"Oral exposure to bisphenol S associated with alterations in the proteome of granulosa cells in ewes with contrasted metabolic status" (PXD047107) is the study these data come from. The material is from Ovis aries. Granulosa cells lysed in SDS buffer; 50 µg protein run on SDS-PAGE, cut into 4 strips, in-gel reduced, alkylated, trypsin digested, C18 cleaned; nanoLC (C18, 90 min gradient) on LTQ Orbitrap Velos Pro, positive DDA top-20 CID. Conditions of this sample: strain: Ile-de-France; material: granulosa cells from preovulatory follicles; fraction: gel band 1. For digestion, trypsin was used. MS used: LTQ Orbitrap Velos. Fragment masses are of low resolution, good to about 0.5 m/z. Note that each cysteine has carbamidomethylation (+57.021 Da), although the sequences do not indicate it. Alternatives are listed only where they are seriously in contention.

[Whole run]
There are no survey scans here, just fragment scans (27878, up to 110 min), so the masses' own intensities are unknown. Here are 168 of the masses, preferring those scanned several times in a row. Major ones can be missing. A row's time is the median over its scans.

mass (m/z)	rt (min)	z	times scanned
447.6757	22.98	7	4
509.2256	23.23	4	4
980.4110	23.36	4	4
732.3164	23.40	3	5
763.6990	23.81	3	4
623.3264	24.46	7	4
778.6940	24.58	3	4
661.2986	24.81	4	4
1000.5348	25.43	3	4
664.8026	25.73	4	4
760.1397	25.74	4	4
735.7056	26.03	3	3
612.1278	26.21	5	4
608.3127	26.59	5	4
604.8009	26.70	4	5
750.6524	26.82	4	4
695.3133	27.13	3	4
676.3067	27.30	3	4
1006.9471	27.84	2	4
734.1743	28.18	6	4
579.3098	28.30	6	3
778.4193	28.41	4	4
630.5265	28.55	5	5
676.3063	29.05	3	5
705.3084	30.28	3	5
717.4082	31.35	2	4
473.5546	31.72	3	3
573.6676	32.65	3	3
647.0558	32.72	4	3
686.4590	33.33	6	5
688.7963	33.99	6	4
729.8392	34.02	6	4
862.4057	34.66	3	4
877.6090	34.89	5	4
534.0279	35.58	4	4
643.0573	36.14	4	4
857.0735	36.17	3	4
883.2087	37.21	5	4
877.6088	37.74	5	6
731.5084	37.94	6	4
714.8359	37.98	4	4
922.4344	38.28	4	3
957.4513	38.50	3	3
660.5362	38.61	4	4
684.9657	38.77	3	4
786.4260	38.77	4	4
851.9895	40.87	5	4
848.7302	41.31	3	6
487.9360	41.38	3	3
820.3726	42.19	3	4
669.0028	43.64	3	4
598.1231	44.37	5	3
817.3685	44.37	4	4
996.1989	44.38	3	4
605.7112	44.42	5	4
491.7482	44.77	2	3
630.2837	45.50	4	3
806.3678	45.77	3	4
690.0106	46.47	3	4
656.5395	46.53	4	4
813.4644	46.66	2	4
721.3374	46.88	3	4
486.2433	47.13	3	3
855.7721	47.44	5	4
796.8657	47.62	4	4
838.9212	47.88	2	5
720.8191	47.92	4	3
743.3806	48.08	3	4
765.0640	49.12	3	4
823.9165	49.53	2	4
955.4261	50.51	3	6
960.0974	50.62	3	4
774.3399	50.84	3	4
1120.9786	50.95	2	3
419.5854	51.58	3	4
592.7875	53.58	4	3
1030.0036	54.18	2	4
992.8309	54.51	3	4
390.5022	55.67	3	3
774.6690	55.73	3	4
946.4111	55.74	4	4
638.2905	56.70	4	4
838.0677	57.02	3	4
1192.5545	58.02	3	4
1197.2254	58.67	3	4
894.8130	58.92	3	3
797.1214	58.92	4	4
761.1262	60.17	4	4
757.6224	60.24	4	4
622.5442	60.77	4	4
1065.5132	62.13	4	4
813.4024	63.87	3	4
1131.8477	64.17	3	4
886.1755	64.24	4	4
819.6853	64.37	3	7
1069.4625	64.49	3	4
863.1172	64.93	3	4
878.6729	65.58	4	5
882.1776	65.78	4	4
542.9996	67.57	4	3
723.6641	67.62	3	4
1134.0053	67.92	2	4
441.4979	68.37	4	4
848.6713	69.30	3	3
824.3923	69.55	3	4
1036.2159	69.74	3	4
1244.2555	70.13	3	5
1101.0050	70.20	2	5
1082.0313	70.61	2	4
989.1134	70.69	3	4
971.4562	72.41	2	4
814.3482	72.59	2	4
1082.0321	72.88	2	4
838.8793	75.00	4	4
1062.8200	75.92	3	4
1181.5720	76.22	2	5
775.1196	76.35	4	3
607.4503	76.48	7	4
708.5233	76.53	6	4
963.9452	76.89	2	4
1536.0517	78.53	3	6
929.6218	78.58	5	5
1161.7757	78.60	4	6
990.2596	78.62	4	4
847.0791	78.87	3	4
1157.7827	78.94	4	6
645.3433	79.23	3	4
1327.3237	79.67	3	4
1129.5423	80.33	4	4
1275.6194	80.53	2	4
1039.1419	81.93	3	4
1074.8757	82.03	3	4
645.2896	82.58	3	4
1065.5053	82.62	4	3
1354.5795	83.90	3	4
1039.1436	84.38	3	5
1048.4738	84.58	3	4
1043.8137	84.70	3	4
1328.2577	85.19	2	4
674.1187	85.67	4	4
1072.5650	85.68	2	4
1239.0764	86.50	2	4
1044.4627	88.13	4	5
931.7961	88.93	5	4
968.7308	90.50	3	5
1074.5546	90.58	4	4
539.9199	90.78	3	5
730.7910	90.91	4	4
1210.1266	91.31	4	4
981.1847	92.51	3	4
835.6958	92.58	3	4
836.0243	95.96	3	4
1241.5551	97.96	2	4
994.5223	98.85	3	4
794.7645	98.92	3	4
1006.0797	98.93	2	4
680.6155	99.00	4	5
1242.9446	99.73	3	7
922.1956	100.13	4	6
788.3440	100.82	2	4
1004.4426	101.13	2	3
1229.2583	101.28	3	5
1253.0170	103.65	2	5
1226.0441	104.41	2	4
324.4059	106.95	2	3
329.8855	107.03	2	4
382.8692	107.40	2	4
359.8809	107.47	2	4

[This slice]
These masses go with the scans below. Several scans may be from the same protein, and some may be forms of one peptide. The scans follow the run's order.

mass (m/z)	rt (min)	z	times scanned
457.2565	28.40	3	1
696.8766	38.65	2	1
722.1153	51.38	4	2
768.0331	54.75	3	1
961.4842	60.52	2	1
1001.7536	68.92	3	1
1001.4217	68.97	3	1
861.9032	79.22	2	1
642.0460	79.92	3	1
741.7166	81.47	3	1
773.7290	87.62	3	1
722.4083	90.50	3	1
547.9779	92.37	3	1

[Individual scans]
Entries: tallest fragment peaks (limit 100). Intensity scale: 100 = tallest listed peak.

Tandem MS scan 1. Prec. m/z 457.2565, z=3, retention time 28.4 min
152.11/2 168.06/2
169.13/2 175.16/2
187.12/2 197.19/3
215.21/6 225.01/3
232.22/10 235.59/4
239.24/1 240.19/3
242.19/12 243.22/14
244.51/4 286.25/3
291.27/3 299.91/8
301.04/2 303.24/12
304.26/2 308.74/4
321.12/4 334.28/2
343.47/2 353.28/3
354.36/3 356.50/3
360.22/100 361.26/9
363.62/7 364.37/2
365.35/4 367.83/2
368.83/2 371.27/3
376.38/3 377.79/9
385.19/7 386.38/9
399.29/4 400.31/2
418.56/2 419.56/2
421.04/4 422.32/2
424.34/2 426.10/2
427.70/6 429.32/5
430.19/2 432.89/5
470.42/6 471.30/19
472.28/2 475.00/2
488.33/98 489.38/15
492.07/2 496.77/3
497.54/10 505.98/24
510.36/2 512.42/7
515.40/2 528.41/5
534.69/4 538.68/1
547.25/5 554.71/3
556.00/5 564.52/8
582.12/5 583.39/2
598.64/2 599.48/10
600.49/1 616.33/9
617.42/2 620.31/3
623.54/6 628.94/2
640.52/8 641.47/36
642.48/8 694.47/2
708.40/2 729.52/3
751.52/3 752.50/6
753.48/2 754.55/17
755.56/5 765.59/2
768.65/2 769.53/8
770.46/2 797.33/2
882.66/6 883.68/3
Suggested sequence: LERLELQQGAGR [0.99]
From: SUN domain-containing protein (JEQ12_015142, A0A836AEB9)
Ions assigned:
| m/z | ion |
|---|---|
| 175.16 | y1 |
| 232.22 | y2 |
| 243.22 | b2 |
| 286.25 | y3-NH3 |
| 303.24 | y3 |
| 308.74 | y6^2 |
| 360.22 | y4 |
| 361.26 | y4+i |
| 365.35 | y7^2 |
| 371.27 | a3 |
| 377.79 | b6^2 |
| 399.29 | b3 |
| 471.30 | y5-NH3 |
| 472.28 | y5-NH3+i |
| 488.33 | y5 |
| 489.38 | y5+i |
| 505.98 | b8^2 |
| 512.42 | b4 |
| 564.52 | y10^2 |
| 616.33 | y6 |
| 617.42 | y6+i |
| 628.94 | y11^2 |
| 641.47 | b5 |
| 642.48 | b5+i |
| 729.52 | y7 |
| 754.55 | b6 |
| 755.56 | b6+i |
| 882.66 | b7 |
| 883.68 | b7+i |

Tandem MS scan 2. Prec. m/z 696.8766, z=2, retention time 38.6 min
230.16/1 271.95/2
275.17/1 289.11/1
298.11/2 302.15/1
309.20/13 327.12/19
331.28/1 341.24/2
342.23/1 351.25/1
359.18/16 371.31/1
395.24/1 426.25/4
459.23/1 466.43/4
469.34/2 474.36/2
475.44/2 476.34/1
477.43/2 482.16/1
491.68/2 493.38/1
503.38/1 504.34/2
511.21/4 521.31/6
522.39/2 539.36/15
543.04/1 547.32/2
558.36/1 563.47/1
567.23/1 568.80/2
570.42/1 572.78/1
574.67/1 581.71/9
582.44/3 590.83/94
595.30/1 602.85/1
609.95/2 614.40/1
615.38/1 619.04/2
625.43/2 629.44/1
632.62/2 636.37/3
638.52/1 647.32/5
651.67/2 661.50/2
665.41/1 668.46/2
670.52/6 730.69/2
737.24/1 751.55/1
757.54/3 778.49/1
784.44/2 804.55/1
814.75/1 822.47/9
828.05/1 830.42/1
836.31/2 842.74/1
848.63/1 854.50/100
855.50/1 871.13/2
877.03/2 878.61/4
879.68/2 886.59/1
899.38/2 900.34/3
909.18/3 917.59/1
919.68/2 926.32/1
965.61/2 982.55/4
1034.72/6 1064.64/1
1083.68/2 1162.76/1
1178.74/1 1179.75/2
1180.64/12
Suggested sequence: VLPTQPSPVDPSR [0.99]
From: ER membrane protein complex subunit 1 (EMC1, A0AC11B7B5)
Ions assigned:
| m/z | ion |
|---|---|
| 327.12 | y6-H2O^2 or y6-NH3^2 |
| 341.24 | y3-H2O |
| 359.18 | y3 |
| 474.36 | y4 |
| 521.31 | b5-H2O |
| 539.36 | b5 |
| 581.71 | y11-H2O^2 |
| 590.83 | y11^2 |
| 636.37 | b6 |
| 647.32 | y12^2 |
| 670.52 | y6 |
| 757.54 | y7 |
| 854.50 | y8 |
| 855.50 | y8+i |
| 982.55 | y9 |
| 1034.72 | b10 |
| 1180.64 | y11 |

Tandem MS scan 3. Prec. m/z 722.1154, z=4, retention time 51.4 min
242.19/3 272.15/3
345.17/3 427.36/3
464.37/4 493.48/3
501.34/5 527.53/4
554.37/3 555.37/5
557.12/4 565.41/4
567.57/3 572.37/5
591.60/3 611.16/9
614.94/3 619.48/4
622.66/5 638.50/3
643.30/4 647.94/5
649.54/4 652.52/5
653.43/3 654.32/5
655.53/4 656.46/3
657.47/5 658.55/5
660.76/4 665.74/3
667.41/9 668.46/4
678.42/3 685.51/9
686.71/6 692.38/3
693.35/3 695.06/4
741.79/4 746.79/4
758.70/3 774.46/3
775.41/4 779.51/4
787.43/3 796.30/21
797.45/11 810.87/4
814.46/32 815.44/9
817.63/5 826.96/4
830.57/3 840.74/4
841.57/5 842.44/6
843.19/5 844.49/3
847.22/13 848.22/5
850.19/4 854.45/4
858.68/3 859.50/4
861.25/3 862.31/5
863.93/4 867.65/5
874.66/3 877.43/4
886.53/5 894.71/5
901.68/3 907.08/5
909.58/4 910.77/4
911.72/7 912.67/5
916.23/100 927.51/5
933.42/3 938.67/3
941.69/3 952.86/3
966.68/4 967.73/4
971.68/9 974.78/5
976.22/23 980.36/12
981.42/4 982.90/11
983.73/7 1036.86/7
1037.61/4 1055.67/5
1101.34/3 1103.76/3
Suggested sequence: TQDGVALEIQPLNSQEGIDSEEKEKK [0.90]
From: Calcium-transporting ATPase (JEQ12_003479, A0A836A691)
Ions assigned:
| m/z | ion |
|---|---|
| 345.17 | b3 |
| 501.34 | b5 |
| 572.37 | b6 |
| 611.16 | y16^3 |
| 667.41 | b7-H2O |
| 685.51 | b7 |
| 814.46 | b8 |
| 815.44 | b8+i |
| 916.23 | y16^2 |
| 927.51 | b9 |
| 980.36 | y17^2 |
| 1055.67 | b10 |

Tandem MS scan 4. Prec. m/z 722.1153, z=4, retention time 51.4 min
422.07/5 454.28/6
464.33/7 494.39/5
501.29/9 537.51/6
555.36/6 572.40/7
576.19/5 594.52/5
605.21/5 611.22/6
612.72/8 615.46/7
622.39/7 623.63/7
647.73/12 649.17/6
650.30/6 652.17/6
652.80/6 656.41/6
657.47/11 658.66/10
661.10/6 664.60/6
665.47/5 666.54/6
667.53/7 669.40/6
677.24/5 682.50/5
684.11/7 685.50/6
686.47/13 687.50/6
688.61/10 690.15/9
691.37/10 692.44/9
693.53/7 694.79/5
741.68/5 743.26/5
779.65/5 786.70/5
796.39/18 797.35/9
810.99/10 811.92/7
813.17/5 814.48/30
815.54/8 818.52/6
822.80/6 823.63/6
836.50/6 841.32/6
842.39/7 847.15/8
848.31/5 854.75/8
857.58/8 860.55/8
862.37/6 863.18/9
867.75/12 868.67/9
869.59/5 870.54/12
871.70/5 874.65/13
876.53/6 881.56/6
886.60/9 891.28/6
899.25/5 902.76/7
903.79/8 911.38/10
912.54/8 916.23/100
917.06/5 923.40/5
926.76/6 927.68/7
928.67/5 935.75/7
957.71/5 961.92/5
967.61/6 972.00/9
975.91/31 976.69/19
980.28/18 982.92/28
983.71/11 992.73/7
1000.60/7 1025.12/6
The same precursor as scan 3 and at about the same time. Recurring here: that scan's b5, b8, y16^2 and y17^2.
Suggested sequence: TQDGVALEIQPLNSQEGIDSEEKEKK [0.90]
From: Calcium-transporting ATPase (JEQ12_003479, A0A836A691)
Ions assigned:
| m/z | ion |
|---|---|
| 501.29 | b5 |
| 796.39 | b8-H2O |
| 797.35 | b8-H2O+i |
| 810.99 | y14^2 |
| 814.48 | b8 |
| 815.54 | b8+i |
| 867.75 | y15^2 |
| 916.23 | y16^2 |
| 980.28 | y17^2 |

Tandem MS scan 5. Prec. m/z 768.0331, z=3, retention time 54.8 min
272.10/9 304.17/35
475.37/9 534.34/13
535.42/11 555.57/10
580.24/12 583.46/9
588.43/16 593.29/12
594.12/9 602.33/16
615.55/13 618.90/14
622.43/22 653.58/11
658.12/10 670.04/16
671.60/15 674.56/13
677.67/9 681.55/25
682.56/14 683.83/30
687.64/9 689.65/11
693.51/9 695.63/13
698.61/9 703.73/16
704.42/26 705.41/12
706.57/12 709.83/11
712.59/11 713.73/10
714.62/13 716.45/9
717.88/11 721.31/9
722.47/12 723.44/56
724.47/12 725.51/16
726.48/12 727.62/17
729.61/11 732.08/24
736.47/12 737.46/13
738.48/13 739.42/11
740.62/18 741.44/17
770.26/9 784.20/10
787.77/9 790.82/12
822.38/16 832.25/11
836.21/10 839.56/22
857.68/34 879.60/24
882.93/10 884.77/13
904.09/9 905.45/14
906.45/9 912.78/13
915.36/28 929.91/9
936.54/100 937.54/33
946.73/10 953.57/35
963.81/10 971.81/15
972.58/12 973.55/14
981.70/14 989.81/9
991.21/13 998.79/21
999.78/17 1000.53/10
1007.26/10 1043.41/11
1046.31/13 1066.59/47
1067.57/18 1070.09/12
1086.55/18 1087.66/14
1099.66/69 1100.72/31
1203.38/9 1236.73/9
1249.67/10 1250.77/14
Suggested sequence: SSDAIDHINIHYGGVTSLCSR [0.99]
From: Calcium-transporting ATPase (JEQ12_003479, A0A836A691)
Ions assigned:
| m/z | ion |
|---|---|
| 535.42 | y4 |
| 602.33 | b11^2 |
| 618.90 | y11^2 |
| 622.43 | y5 |
| 683.83 | b12^2 |
| 712.59 | b13^2 |
| 723.44 | y6 |
| 724.47 | y6+i |
| 839.56 | b8 |
| 857.68 | y15^2 |
| 879.60 | y8 |
| 884.77 | b17^2 |
| 915.36 | y16^2 |
| 936.54 | y9 |
| 937.54 | y9+i |
| 953.57 | b9 |
| 971.81 | y17^2 |
| 1007.26 | y18^2 |
| 1066.59 | b10 |
| 1067.57 | b10+i |
| 1099.66 | y10 |
| 1100.72 | y10+i |
| 1236.73 | y11 |

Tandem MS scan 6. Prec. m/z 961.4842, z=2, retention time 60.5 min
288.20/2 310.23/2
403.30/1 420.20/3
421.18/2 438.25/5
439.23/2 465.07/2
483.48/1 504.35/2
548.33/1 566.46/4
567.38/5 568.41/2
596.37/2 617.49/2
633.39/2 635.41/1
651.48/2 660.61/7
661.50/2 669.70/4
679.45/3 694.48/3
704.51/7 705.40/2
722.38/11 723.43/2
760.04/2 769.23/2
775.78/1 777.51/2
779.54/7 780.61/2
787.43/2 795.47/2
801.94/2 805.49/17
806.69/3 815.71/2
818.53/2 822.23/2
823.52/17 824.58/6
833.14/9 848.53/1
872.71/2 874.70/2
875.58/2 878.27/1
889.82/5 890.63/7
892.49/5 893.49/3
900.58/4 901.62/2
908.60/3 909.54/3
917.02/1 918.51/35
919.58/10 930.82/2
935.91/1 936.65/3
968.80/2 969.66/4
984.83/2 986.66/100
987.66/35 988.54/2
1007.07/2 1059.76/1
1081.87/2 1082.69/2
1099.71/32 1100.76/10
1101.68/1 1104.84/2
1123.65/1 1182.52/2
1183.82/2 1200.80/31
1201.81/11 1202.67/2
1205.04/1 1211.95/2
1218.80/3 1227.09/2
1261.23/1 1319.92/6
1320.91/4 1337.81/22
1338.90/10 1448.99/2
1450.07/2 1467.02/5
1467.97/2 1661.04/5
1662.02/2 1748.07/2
Suggested sequence: (+42.01)-TNPTEHTLPANSILESR [0.99]
From: Calcium-transporting ATPase (JEQ12_003479, A0A836A691)
Ions assigned:
| m/z | ion |
|---|---|
| 438.25 | b4-H2O |
| 504.35 | y4 |
| 567.38 | b5-H2O |
| 617.49 | y5 |
| 669.70 | y12^2 |
| 694.48 | a6 |
| 722.38 | b6 |
| 723.43 | b6+i |
| 805.49 | b7-H2O |
| 806.69 | b7-H2O+i |
| 818.53 | y7 |
| 823.52 | b7 |
| 824.58 | b7+i |
| 833.14 | y15^2 |
| 908.60 | a8 |
| 918.51 | b8-H2O |
| 936.65 | b8 |
| 969.66 | y9-NH3 |
| 986.66 | y9 |
| 987.66 | y9+i |
| 1082.69 | y10-NH3 |
| 1099.71 | y10 |
| 1100.76 | y10+i |
| 1183.82 | y11-NH3 |
| 1200.80 | y11 |
| 1201.81 | y11+i |
| 1218.80 | b11 |
| 1319.92 | y12-H2O |
| 1337.81 | y12 |
| 1338.90 | y12+i |
| 1467.02 | y13 |
| 1467.97 | y13+i |
| 1661.04 | b15 |
| 1662.02 | b15+i |

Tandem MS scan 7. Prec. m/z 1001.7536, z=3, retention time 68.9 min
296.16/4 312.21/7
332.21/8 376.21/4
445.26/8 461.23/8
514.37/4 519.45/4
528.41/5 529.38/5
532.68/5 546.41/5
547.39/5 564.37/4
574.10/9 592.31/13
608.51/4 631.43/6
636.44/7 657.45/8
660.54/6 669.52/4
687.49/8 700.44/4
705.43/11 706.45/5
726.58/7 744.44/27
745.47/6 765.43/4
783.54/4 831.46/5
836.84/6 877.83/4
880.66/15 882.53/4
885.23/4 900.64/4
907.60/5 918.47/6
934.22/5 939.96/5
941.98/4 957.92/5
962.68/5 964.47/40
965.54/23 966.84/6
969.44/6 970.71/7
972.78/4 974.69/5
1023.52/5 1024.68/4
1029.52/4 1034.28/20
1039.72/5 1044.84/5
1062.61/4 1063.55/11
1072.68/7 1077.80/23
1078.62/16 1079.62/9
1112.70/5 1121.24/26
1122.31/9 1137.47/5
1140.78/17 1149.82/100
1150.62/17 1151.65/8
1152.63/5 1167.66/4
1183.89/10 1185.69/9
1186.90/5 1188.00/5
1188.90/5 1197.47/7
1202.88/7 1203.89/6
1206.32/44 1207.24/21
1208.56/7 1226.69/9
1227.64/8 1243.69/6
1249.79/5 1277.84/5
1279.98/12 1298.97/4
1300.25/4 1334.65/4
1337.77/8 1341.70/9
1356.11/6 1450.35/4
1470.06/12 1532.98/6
Suggested sequence: LSEDFLGSSSGYSSEDDYVGYSETDHR via the M+1 peak [0.99]
From: SUN domain-containing protein (JEQ12_015142, A0A836AEB9)
Ions assigned:
| m/z | ion |
|---|---|
| 445.26 | b4 |
| 528.41 | y4 |
| 592.31 | b5 |
| 657.45 | y5 |
| 705.43 | b6 |
| 706.45 | b6+i |
| 744.44 | y6 |
| 745.47 | y6+i |
| 880.66 | y15^2 |
| 907.60 | y7 |
| 918.47 | b9-H2O |
| 964.47 | y8 |
| 965.54 | y8+i |
| 1023.52 | b10 |
| 1034.28 | y18^2 |
| 1063.55 | y9 |
| 1077.80 | y19^2 |
| 1121.24 | y20^2 or b21-H2O^2 |
| 1140.78 | y21-H2O^2 |
| 1149.82 | y21^2 |
| 1206.32 | y22^2 |
| 1226.69 | y10 |
| 1227.64 | y10+i |
| 1243.69 | b12 |
| 1279.98 | y23^2 or b24-H2O^2 |
| 1341.70 | y11 |

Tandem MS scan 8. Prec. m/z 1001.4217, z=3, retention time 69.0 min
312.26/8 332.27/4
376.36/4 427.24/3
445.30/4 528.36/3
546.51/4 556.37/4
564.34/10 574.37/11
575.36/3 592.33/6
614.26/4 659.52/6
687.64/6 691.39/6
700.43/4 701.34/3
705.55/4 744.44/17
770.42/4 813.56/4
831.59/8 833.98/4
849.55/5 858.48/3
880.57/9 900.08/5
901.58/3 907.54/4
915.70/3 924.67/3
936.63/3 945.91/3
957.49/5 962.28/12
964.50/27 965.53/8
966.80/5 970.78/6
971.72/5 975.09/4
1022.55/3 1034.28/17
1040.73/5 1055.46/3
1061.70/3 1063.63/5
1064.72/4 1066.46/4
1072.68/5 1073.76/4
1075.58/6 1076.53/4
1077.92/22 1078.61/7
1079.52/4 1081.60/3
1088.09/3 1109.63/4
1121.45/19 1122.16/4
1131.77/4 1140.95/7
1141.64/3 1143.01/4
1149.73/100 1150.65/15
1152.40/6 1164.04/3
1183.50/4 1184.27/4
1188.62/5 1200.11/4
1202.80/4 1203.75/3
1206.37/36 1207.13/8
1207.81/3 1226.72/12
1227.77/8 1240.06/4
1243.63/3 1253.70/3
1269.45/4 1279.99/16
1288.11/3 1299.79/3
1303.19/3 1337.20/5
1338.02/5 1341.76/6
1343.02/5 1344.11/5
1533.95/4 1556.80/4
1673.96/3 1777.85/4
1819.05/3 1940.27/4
Suggested sequence: LSEDFLGSSSGYSSEDDYVGYSETDHR [0.99]
From: SUN domain-containing protein (JEQ12_015142, A0A836AEB9)
Ions assigned:
| m/z | ion |
|---|---|
| 445.30 | b4 |
| 528.36 | y4 |
| 564.34 | a5 |
| 574.37 | b5-H2O |
| 575.36 | b5-H2O+i |
| 592.33 | b5 |
| 705.55 | b6 |
| 744.44 | y6 |
| 849.55 | b8 |
| 880.57 | y15^2 |
| 907.54 | y7 |
| 936.63 | b9 |
| 962.28 | y16^2 |
| 964.50 | y8 |
| 965.53 | y8+i |
| 1034.28 | y18^2 |
| 1063.63 | y9 |
| 1064.72 | y9+i |
| 1077.92 | y19^2 |
| 1149.73 | y21^2 |
| 1206.37 | y22^2 |
| 1226.72 | y10 |
| 1227.77 | y10+i |
| 1243.63 | b12 |
| 1279.99 | y23^2 or b24-H2O^2 |
| 1341.76 | y11 |

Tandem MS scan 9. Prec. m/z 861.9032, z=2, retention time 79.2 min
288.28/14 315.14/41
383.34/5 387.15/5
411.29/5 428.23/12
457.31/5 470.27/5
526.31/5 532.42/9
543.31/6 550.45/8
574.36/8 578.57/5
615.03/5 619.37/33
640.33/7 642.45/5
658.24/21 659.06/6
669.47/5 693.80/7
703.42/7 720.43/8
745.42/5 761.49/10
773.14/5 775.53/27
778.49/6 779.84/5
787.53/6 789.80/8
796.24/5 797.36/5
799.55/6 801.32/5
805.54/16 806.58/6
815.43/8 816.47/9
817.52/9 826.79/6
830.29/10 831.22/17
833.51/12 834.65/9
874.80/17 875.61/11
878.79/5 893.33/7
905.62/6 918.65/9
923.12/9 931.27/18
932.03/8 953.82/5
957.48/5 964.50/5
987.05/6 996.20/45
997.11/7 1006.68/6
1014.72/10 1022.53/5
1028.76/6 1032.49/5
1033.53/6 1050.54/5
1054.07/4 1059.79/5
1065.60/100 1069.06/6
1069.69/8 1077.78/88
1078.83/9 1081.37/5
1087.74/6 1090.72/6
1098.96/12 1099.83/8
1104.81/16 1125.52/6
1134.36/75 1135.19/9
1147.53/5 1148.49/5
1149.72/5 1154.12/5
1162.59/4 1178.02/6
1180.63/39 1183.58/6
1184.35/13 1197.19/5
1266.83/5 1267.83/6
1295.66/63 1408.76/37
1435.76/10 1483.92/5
Suggested sequence: NSLLDDPYWSEDLR [0.99]
From: SUN domain-containing protein (JEQ12_015142, A0A836AEB9)
Ions assigned:
| m/z | ion |
|---|---|
| 288.28 | y2 |
| 315.14 | b3 |
| 411.29 | b4-NH3 |
| 428.23 | b4 |
| 526.31 | b5-NH3 |
| 532.42 | y4 |
| 543.31 | b5 |
| 619.37 | y5 |
| 640.33 | b6-H2O |
| 761.49 | y12^2 |
| 787.53 | y6-H2O |
| 805.54 | y6 |
| 806.58 | y6+i |
| 918.65 | b8 |
| 1065.60 | y8 |
| 1162.59 | y9-H2O |
| 1180.63 | y9 |
| 1295.66 | y10 |
| 1408.76 | y11 |
| 1435.76 | b12 |

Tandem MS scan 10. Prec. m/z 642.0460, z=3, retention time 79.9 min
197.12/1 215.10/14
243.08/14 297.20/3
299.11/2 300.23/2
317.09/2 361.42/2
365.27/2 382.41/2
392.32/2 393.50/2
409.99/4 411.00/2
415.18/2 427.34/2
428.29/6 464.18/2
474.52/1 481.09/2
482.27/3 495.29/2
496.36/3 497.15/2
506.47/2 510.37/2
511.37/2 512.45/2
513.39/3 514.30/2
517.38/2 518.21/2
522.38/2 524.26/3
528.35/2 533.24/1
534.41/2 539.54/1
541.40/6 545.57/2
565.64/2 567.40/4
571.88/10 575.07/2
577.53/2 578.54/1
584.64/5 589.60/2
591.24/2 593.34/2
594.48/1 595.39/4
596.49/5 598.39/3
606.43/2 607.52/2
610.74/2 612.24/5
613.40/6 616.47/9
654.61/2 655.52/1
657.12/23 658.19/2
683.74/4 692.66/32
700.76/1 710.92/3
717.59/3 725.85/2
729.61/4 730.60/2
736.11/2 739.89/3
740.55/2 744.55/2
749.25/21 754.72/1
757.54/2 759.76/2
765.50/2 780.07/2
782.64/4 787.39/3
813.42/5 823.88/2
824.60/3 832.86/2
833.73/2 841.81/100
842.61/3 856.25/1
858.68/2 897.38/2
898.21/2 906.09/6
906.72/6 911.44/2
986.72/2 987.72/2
Suggested sequence: LEGQLAGLRQELAALTLK [0.99]
From: SUN domain-containing protein (JEQ12_015142, A0A836AEB9)
Ions assigned:
| m/z | ion |
|---|---|
| 215.10 | a2 |
| 243.08 | b2 |
| 428.29 | b4 |
| 541.40 | b5 |
| 545.57 | y5 |
| 571.88 | y10^2 |
| 595.39 | b6-NH3 |
| 616.47 | y6 |
| 657.12 | y12^2 |
| 692.66 | y13^2 |
| 729.61 | y7 |
| 730.60 | y7+i |
| 749.25 | y14^2 |
| 841.81 | y16^2 |
| 906.09 | y17^2 |
| 986.72 | y9 |
| 987.72 | y9+i |

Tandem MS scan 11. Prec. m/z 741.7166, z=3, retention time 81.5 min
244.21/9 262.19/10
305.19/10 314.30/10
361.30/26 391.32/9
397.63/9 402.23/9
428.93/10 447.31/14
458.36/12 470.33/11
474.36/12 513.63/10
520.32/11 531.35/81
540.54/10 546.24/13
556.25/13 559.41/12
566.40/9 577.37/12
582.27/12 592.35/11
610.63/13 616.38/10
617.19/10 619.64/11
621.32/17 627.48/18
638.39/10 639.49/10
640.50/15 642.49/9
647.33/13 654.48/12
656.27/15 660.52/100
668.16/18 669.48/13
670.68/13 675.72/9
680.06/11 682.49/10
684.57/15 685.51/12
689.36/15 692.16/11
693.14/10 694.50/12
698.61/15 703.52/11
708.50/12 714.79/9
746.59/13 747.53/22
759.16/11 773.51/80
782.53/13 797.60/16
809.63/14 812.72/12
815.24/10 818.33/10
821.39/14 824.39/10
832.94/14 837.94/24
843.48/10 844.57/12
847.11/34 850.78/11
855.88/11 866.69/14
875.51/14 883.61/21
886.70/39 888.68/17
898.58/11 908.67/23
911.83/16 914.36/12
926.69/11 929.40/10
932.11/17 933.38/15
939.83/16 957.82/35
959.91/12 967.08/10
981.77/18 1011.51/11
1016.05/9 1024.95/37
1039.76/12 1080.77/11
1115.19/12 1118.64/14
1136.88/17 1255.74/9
Suggested sequence: QGGGGGGLSHEDTLALLEGLVSR [0.99]
From: SUN domain-containing protein (JEQ12_015142, A0A836AEB9)
Ions assigned:
| m/z | ion |
|---|---|
| 262.19 | y2 |
| 361.30 | y3 |
| 474.36 | y4 |
| 531.35 | y5 |
| 566.40 | b8-H2O |
| 642.49 | y6-H2O or y19^3 |
| 660.52 | y6 |
| 669.48 | b15^2 |
| 708.50 | y13^2 |
| 773.51 | y7 |
| 782.53 | b17^2 |
| 847.11 | b18^2 |
| 875.51 | b19^2 |
| 886.70 | y8 |
| 932.11 | b20^2 |
| 957.82 | y9 |
| 981.77 | b21^2 |
| 1024.95 | b22^2 |

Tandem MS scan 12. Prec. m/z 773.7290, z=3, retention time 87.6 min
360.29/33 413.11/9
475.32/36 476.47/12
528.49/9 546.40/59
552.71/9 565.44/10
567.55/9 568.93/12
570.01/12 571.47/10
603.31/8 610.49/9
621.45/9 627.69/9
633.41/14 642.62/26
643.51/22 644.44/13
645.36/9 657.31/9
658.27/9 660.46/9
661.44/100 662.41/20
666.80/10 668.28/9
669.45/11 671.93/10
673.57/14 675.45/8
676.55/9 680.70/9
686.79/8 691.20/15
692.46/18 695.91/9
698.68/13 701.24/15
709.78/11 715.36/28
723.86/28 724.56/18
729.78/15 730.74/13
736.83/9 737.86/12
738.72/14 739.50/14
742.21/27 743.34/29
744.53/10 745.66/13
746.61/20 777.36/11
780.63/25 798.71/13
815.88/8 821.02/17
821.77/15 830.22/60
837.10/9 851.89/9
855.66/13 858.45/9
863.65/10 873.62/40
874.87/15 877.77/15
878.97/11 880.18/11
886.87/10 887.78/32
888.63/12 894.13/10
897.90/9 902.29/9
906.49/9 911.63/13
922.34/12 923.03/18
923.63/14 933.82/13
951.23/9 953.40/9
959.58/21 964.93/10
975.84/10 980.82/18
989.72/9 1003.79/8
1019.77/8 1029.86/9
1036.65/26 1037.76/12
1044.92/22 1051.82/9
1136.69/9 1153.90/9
Suggested sequence: QLHELAPSIFFYLVDADQGR [0.99]
From: ER membrane protein complex subunit 1 (EMC1, A0AC11B7B5)
Ions assigned:
| m/z | ion |
|---|---|
| 360.29 | y3 |
| 475.32 | y4 |
| 476.47 | y4+i |
| 546.40 | y5 |
| 568.93 | b10^2 |
| 621.45 | b5 |
| 642.62 | b11^2 |
| 661.44 | y6 |
| 662.41 | y6+i |
| 675.45 | b6-NH3 |
| 692.46 | b6 |
| 780.63 | b13^2 |
| 830.22 | b14^2 |
| 873.62 | y8 |
| 887.78 | b15^2 |
| 980.82 | b17^2 |
| 989.72 | b9 |
| 1019.77 | y9-NH3 |
| 1036.65 | y9 |
| 1037.76 | y9+i |
| 1136.69 | b10 |

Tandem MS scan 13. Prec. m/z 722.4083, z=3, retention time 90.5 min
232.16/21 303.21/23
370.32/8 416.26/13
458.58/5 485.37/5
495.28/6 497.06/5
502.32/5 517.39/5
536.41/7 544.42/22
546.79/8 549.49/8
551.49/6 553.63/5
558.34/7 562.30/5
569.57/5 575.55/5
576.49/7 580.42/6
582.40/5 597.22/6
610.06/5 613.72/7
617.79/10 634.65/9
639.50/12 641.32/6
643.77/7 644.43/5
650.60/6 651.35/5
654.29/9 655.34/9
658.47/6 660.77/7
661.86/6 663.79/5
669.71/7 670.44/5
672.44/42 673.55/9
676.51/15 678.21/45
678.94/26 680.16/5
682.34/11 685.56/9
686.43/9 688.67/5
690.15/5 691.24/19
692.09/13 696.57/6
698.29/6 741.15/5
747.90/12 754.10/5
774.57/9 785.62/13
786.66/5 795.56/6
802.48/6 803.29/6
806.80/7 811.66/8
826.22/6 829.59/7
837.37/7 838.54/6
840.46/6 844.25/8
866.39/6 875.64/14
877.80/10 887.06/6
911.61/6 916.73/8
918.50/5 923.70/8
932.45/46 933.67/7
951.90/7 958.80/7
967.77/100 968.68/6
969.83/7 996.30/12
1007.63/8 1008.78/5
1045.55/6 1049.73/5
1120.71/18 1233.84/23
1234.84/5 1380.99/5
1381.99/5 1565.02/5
Suggested sequence: ALVQTEDHLLLFLQQLAGR [0.99]
From: ER membrane protein complex subunit 1 (EMC1, A0AC11B7B5)
Ions assigned:
| m/z | ion |
|---|---|
| 232.16 | y2 |
| 303.21 | y3 |
| 416.26 | y4 |
| 544.42 | y5 |
| 617.79 | b11^2 |
| 654.29 | y6-H2O |
| 672.44 | y6 |
| 673.55 | y6+i |
| 682.34 | b12-H2O^2 or b12-NH3^2 |
| 691.24 | b12^2 |
| 747.90 | b13^2 |
| 785.62 | y7 |
| 786.66 | y7+i |
| 811.66 | b14^2 |
| 875.64 | b15^2 |
| 877.80 | y15^2 |
| 932.45 | y8 or b16^2 |
| 967.77 | b17^2 |
| 996.30 | b18^2 |
| 1007.63 | b9 |
| 1008.78 | b9+i |
| 1045.55 | y9 |
| 1120.71 | b10 |
| 1233.84 | b11 |
| 1234.84 | b11+i |
| 1380.99 | b12 |
| 1381.99 | b12+i |

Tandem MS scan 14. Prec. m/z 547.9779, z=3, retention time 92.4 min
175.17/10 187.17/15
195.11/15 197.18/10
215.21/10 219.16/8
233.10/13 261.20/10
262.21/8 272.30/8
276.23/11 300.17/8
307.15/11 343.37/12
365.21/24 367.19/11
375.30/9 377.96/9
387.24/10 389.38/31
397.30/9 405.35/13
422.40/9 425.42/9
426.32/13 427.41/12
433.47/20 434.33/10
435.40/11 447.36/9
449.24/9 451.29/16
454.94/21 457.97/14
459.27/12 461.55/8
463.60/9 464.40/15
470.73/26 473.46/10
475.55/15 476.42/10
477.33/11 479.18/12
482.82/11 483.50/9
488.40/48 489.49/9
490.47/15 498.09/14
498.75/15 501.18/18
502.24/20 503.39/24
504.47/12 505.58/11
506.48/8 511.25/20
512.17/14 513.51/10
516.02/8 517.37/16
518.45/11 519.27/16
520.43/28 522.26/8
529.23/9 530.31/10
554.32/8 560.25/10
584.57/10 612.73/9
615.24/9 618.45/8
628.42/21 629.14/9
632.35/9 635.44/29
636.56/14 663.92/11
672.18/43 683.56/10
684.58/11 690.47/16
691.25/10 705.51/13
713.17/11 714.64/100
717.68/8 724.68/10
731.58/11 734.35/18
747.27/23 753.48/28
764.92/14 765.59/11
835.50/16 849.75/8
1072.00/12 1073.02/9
Suggested sequence: unknown

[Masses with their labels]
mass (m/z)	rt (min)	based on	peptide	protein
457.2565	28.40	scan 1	LERLELQQGAGR	SUN domain-containing protein (A0A836AEB9)
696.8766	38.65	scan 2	VLPTQPSPVDPSR	EMC1
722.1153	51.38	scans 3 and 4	TQDGVALEIQPLNSQEGIDSEEKEKK	Calcium-transporting ATPase (A0A836A691)
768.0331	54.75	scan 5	SSDAIDHINIHYGGVTSLCSR	Calcium-transporting ATPase (A0A836A691)
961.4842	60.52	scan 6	(+42.01)-TNPTEHTLPANSILESR	Calcium-transporting ATPase (A0A836A691)
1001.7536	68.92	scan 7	LSEDFLGSSSGYSSEDDYVGYSETDHR via the M+1 peak	SUN domain-containing protein (A0A836AEB9)
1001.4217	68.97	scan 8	LSEDFLGSSSGYSSEDDYVGYSETDHR	SUN domain-containing protein (A0A836AEB9)
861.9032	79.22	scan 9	NSLLDDPYWSEDLR	SUN domain-containing protein (A0A836AEB9)
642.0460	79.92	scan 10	LEGQLAGLRQELAALTLK	SUN domain-containing protein (A0A836AEB9)
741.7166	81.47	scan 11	QGGGGGGLSHEDTLALLEGLVSR	SUN domain-containing protein (A0A836AEB9)
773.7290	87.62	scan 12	QLHELAPSIFFYLVDADQGR	EMC1
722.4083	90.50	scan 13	ALVQTEDHLLLFLQQLAGR	EMC1
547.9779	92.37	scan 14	unknown	-

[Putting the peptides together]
- Scans 1, 7, 8, 9, 10 and 11: 5 peptides of SUN domain-containing protein (JEQ12_015142, A0A836AEB9). These scans cover residues 310-323, 346-372, 528-562 and 638-655 of its 941 residues.
- Scans 2, 12 and 13: 3 peptides of ER membrane protein complex subunit 1 (EMC1, A0AC11B7B5). These scans cover residues 327-339, 472-490 and 712-731 of its 1044 residues.
- Scans 3, 4, 5 and 6: 3 peptides of Calcium-transporting ATPase (JEQ12_003479, A0A836A691). These scans cover residues 170-186, 205-225 and 483-508 of its 1339 residues.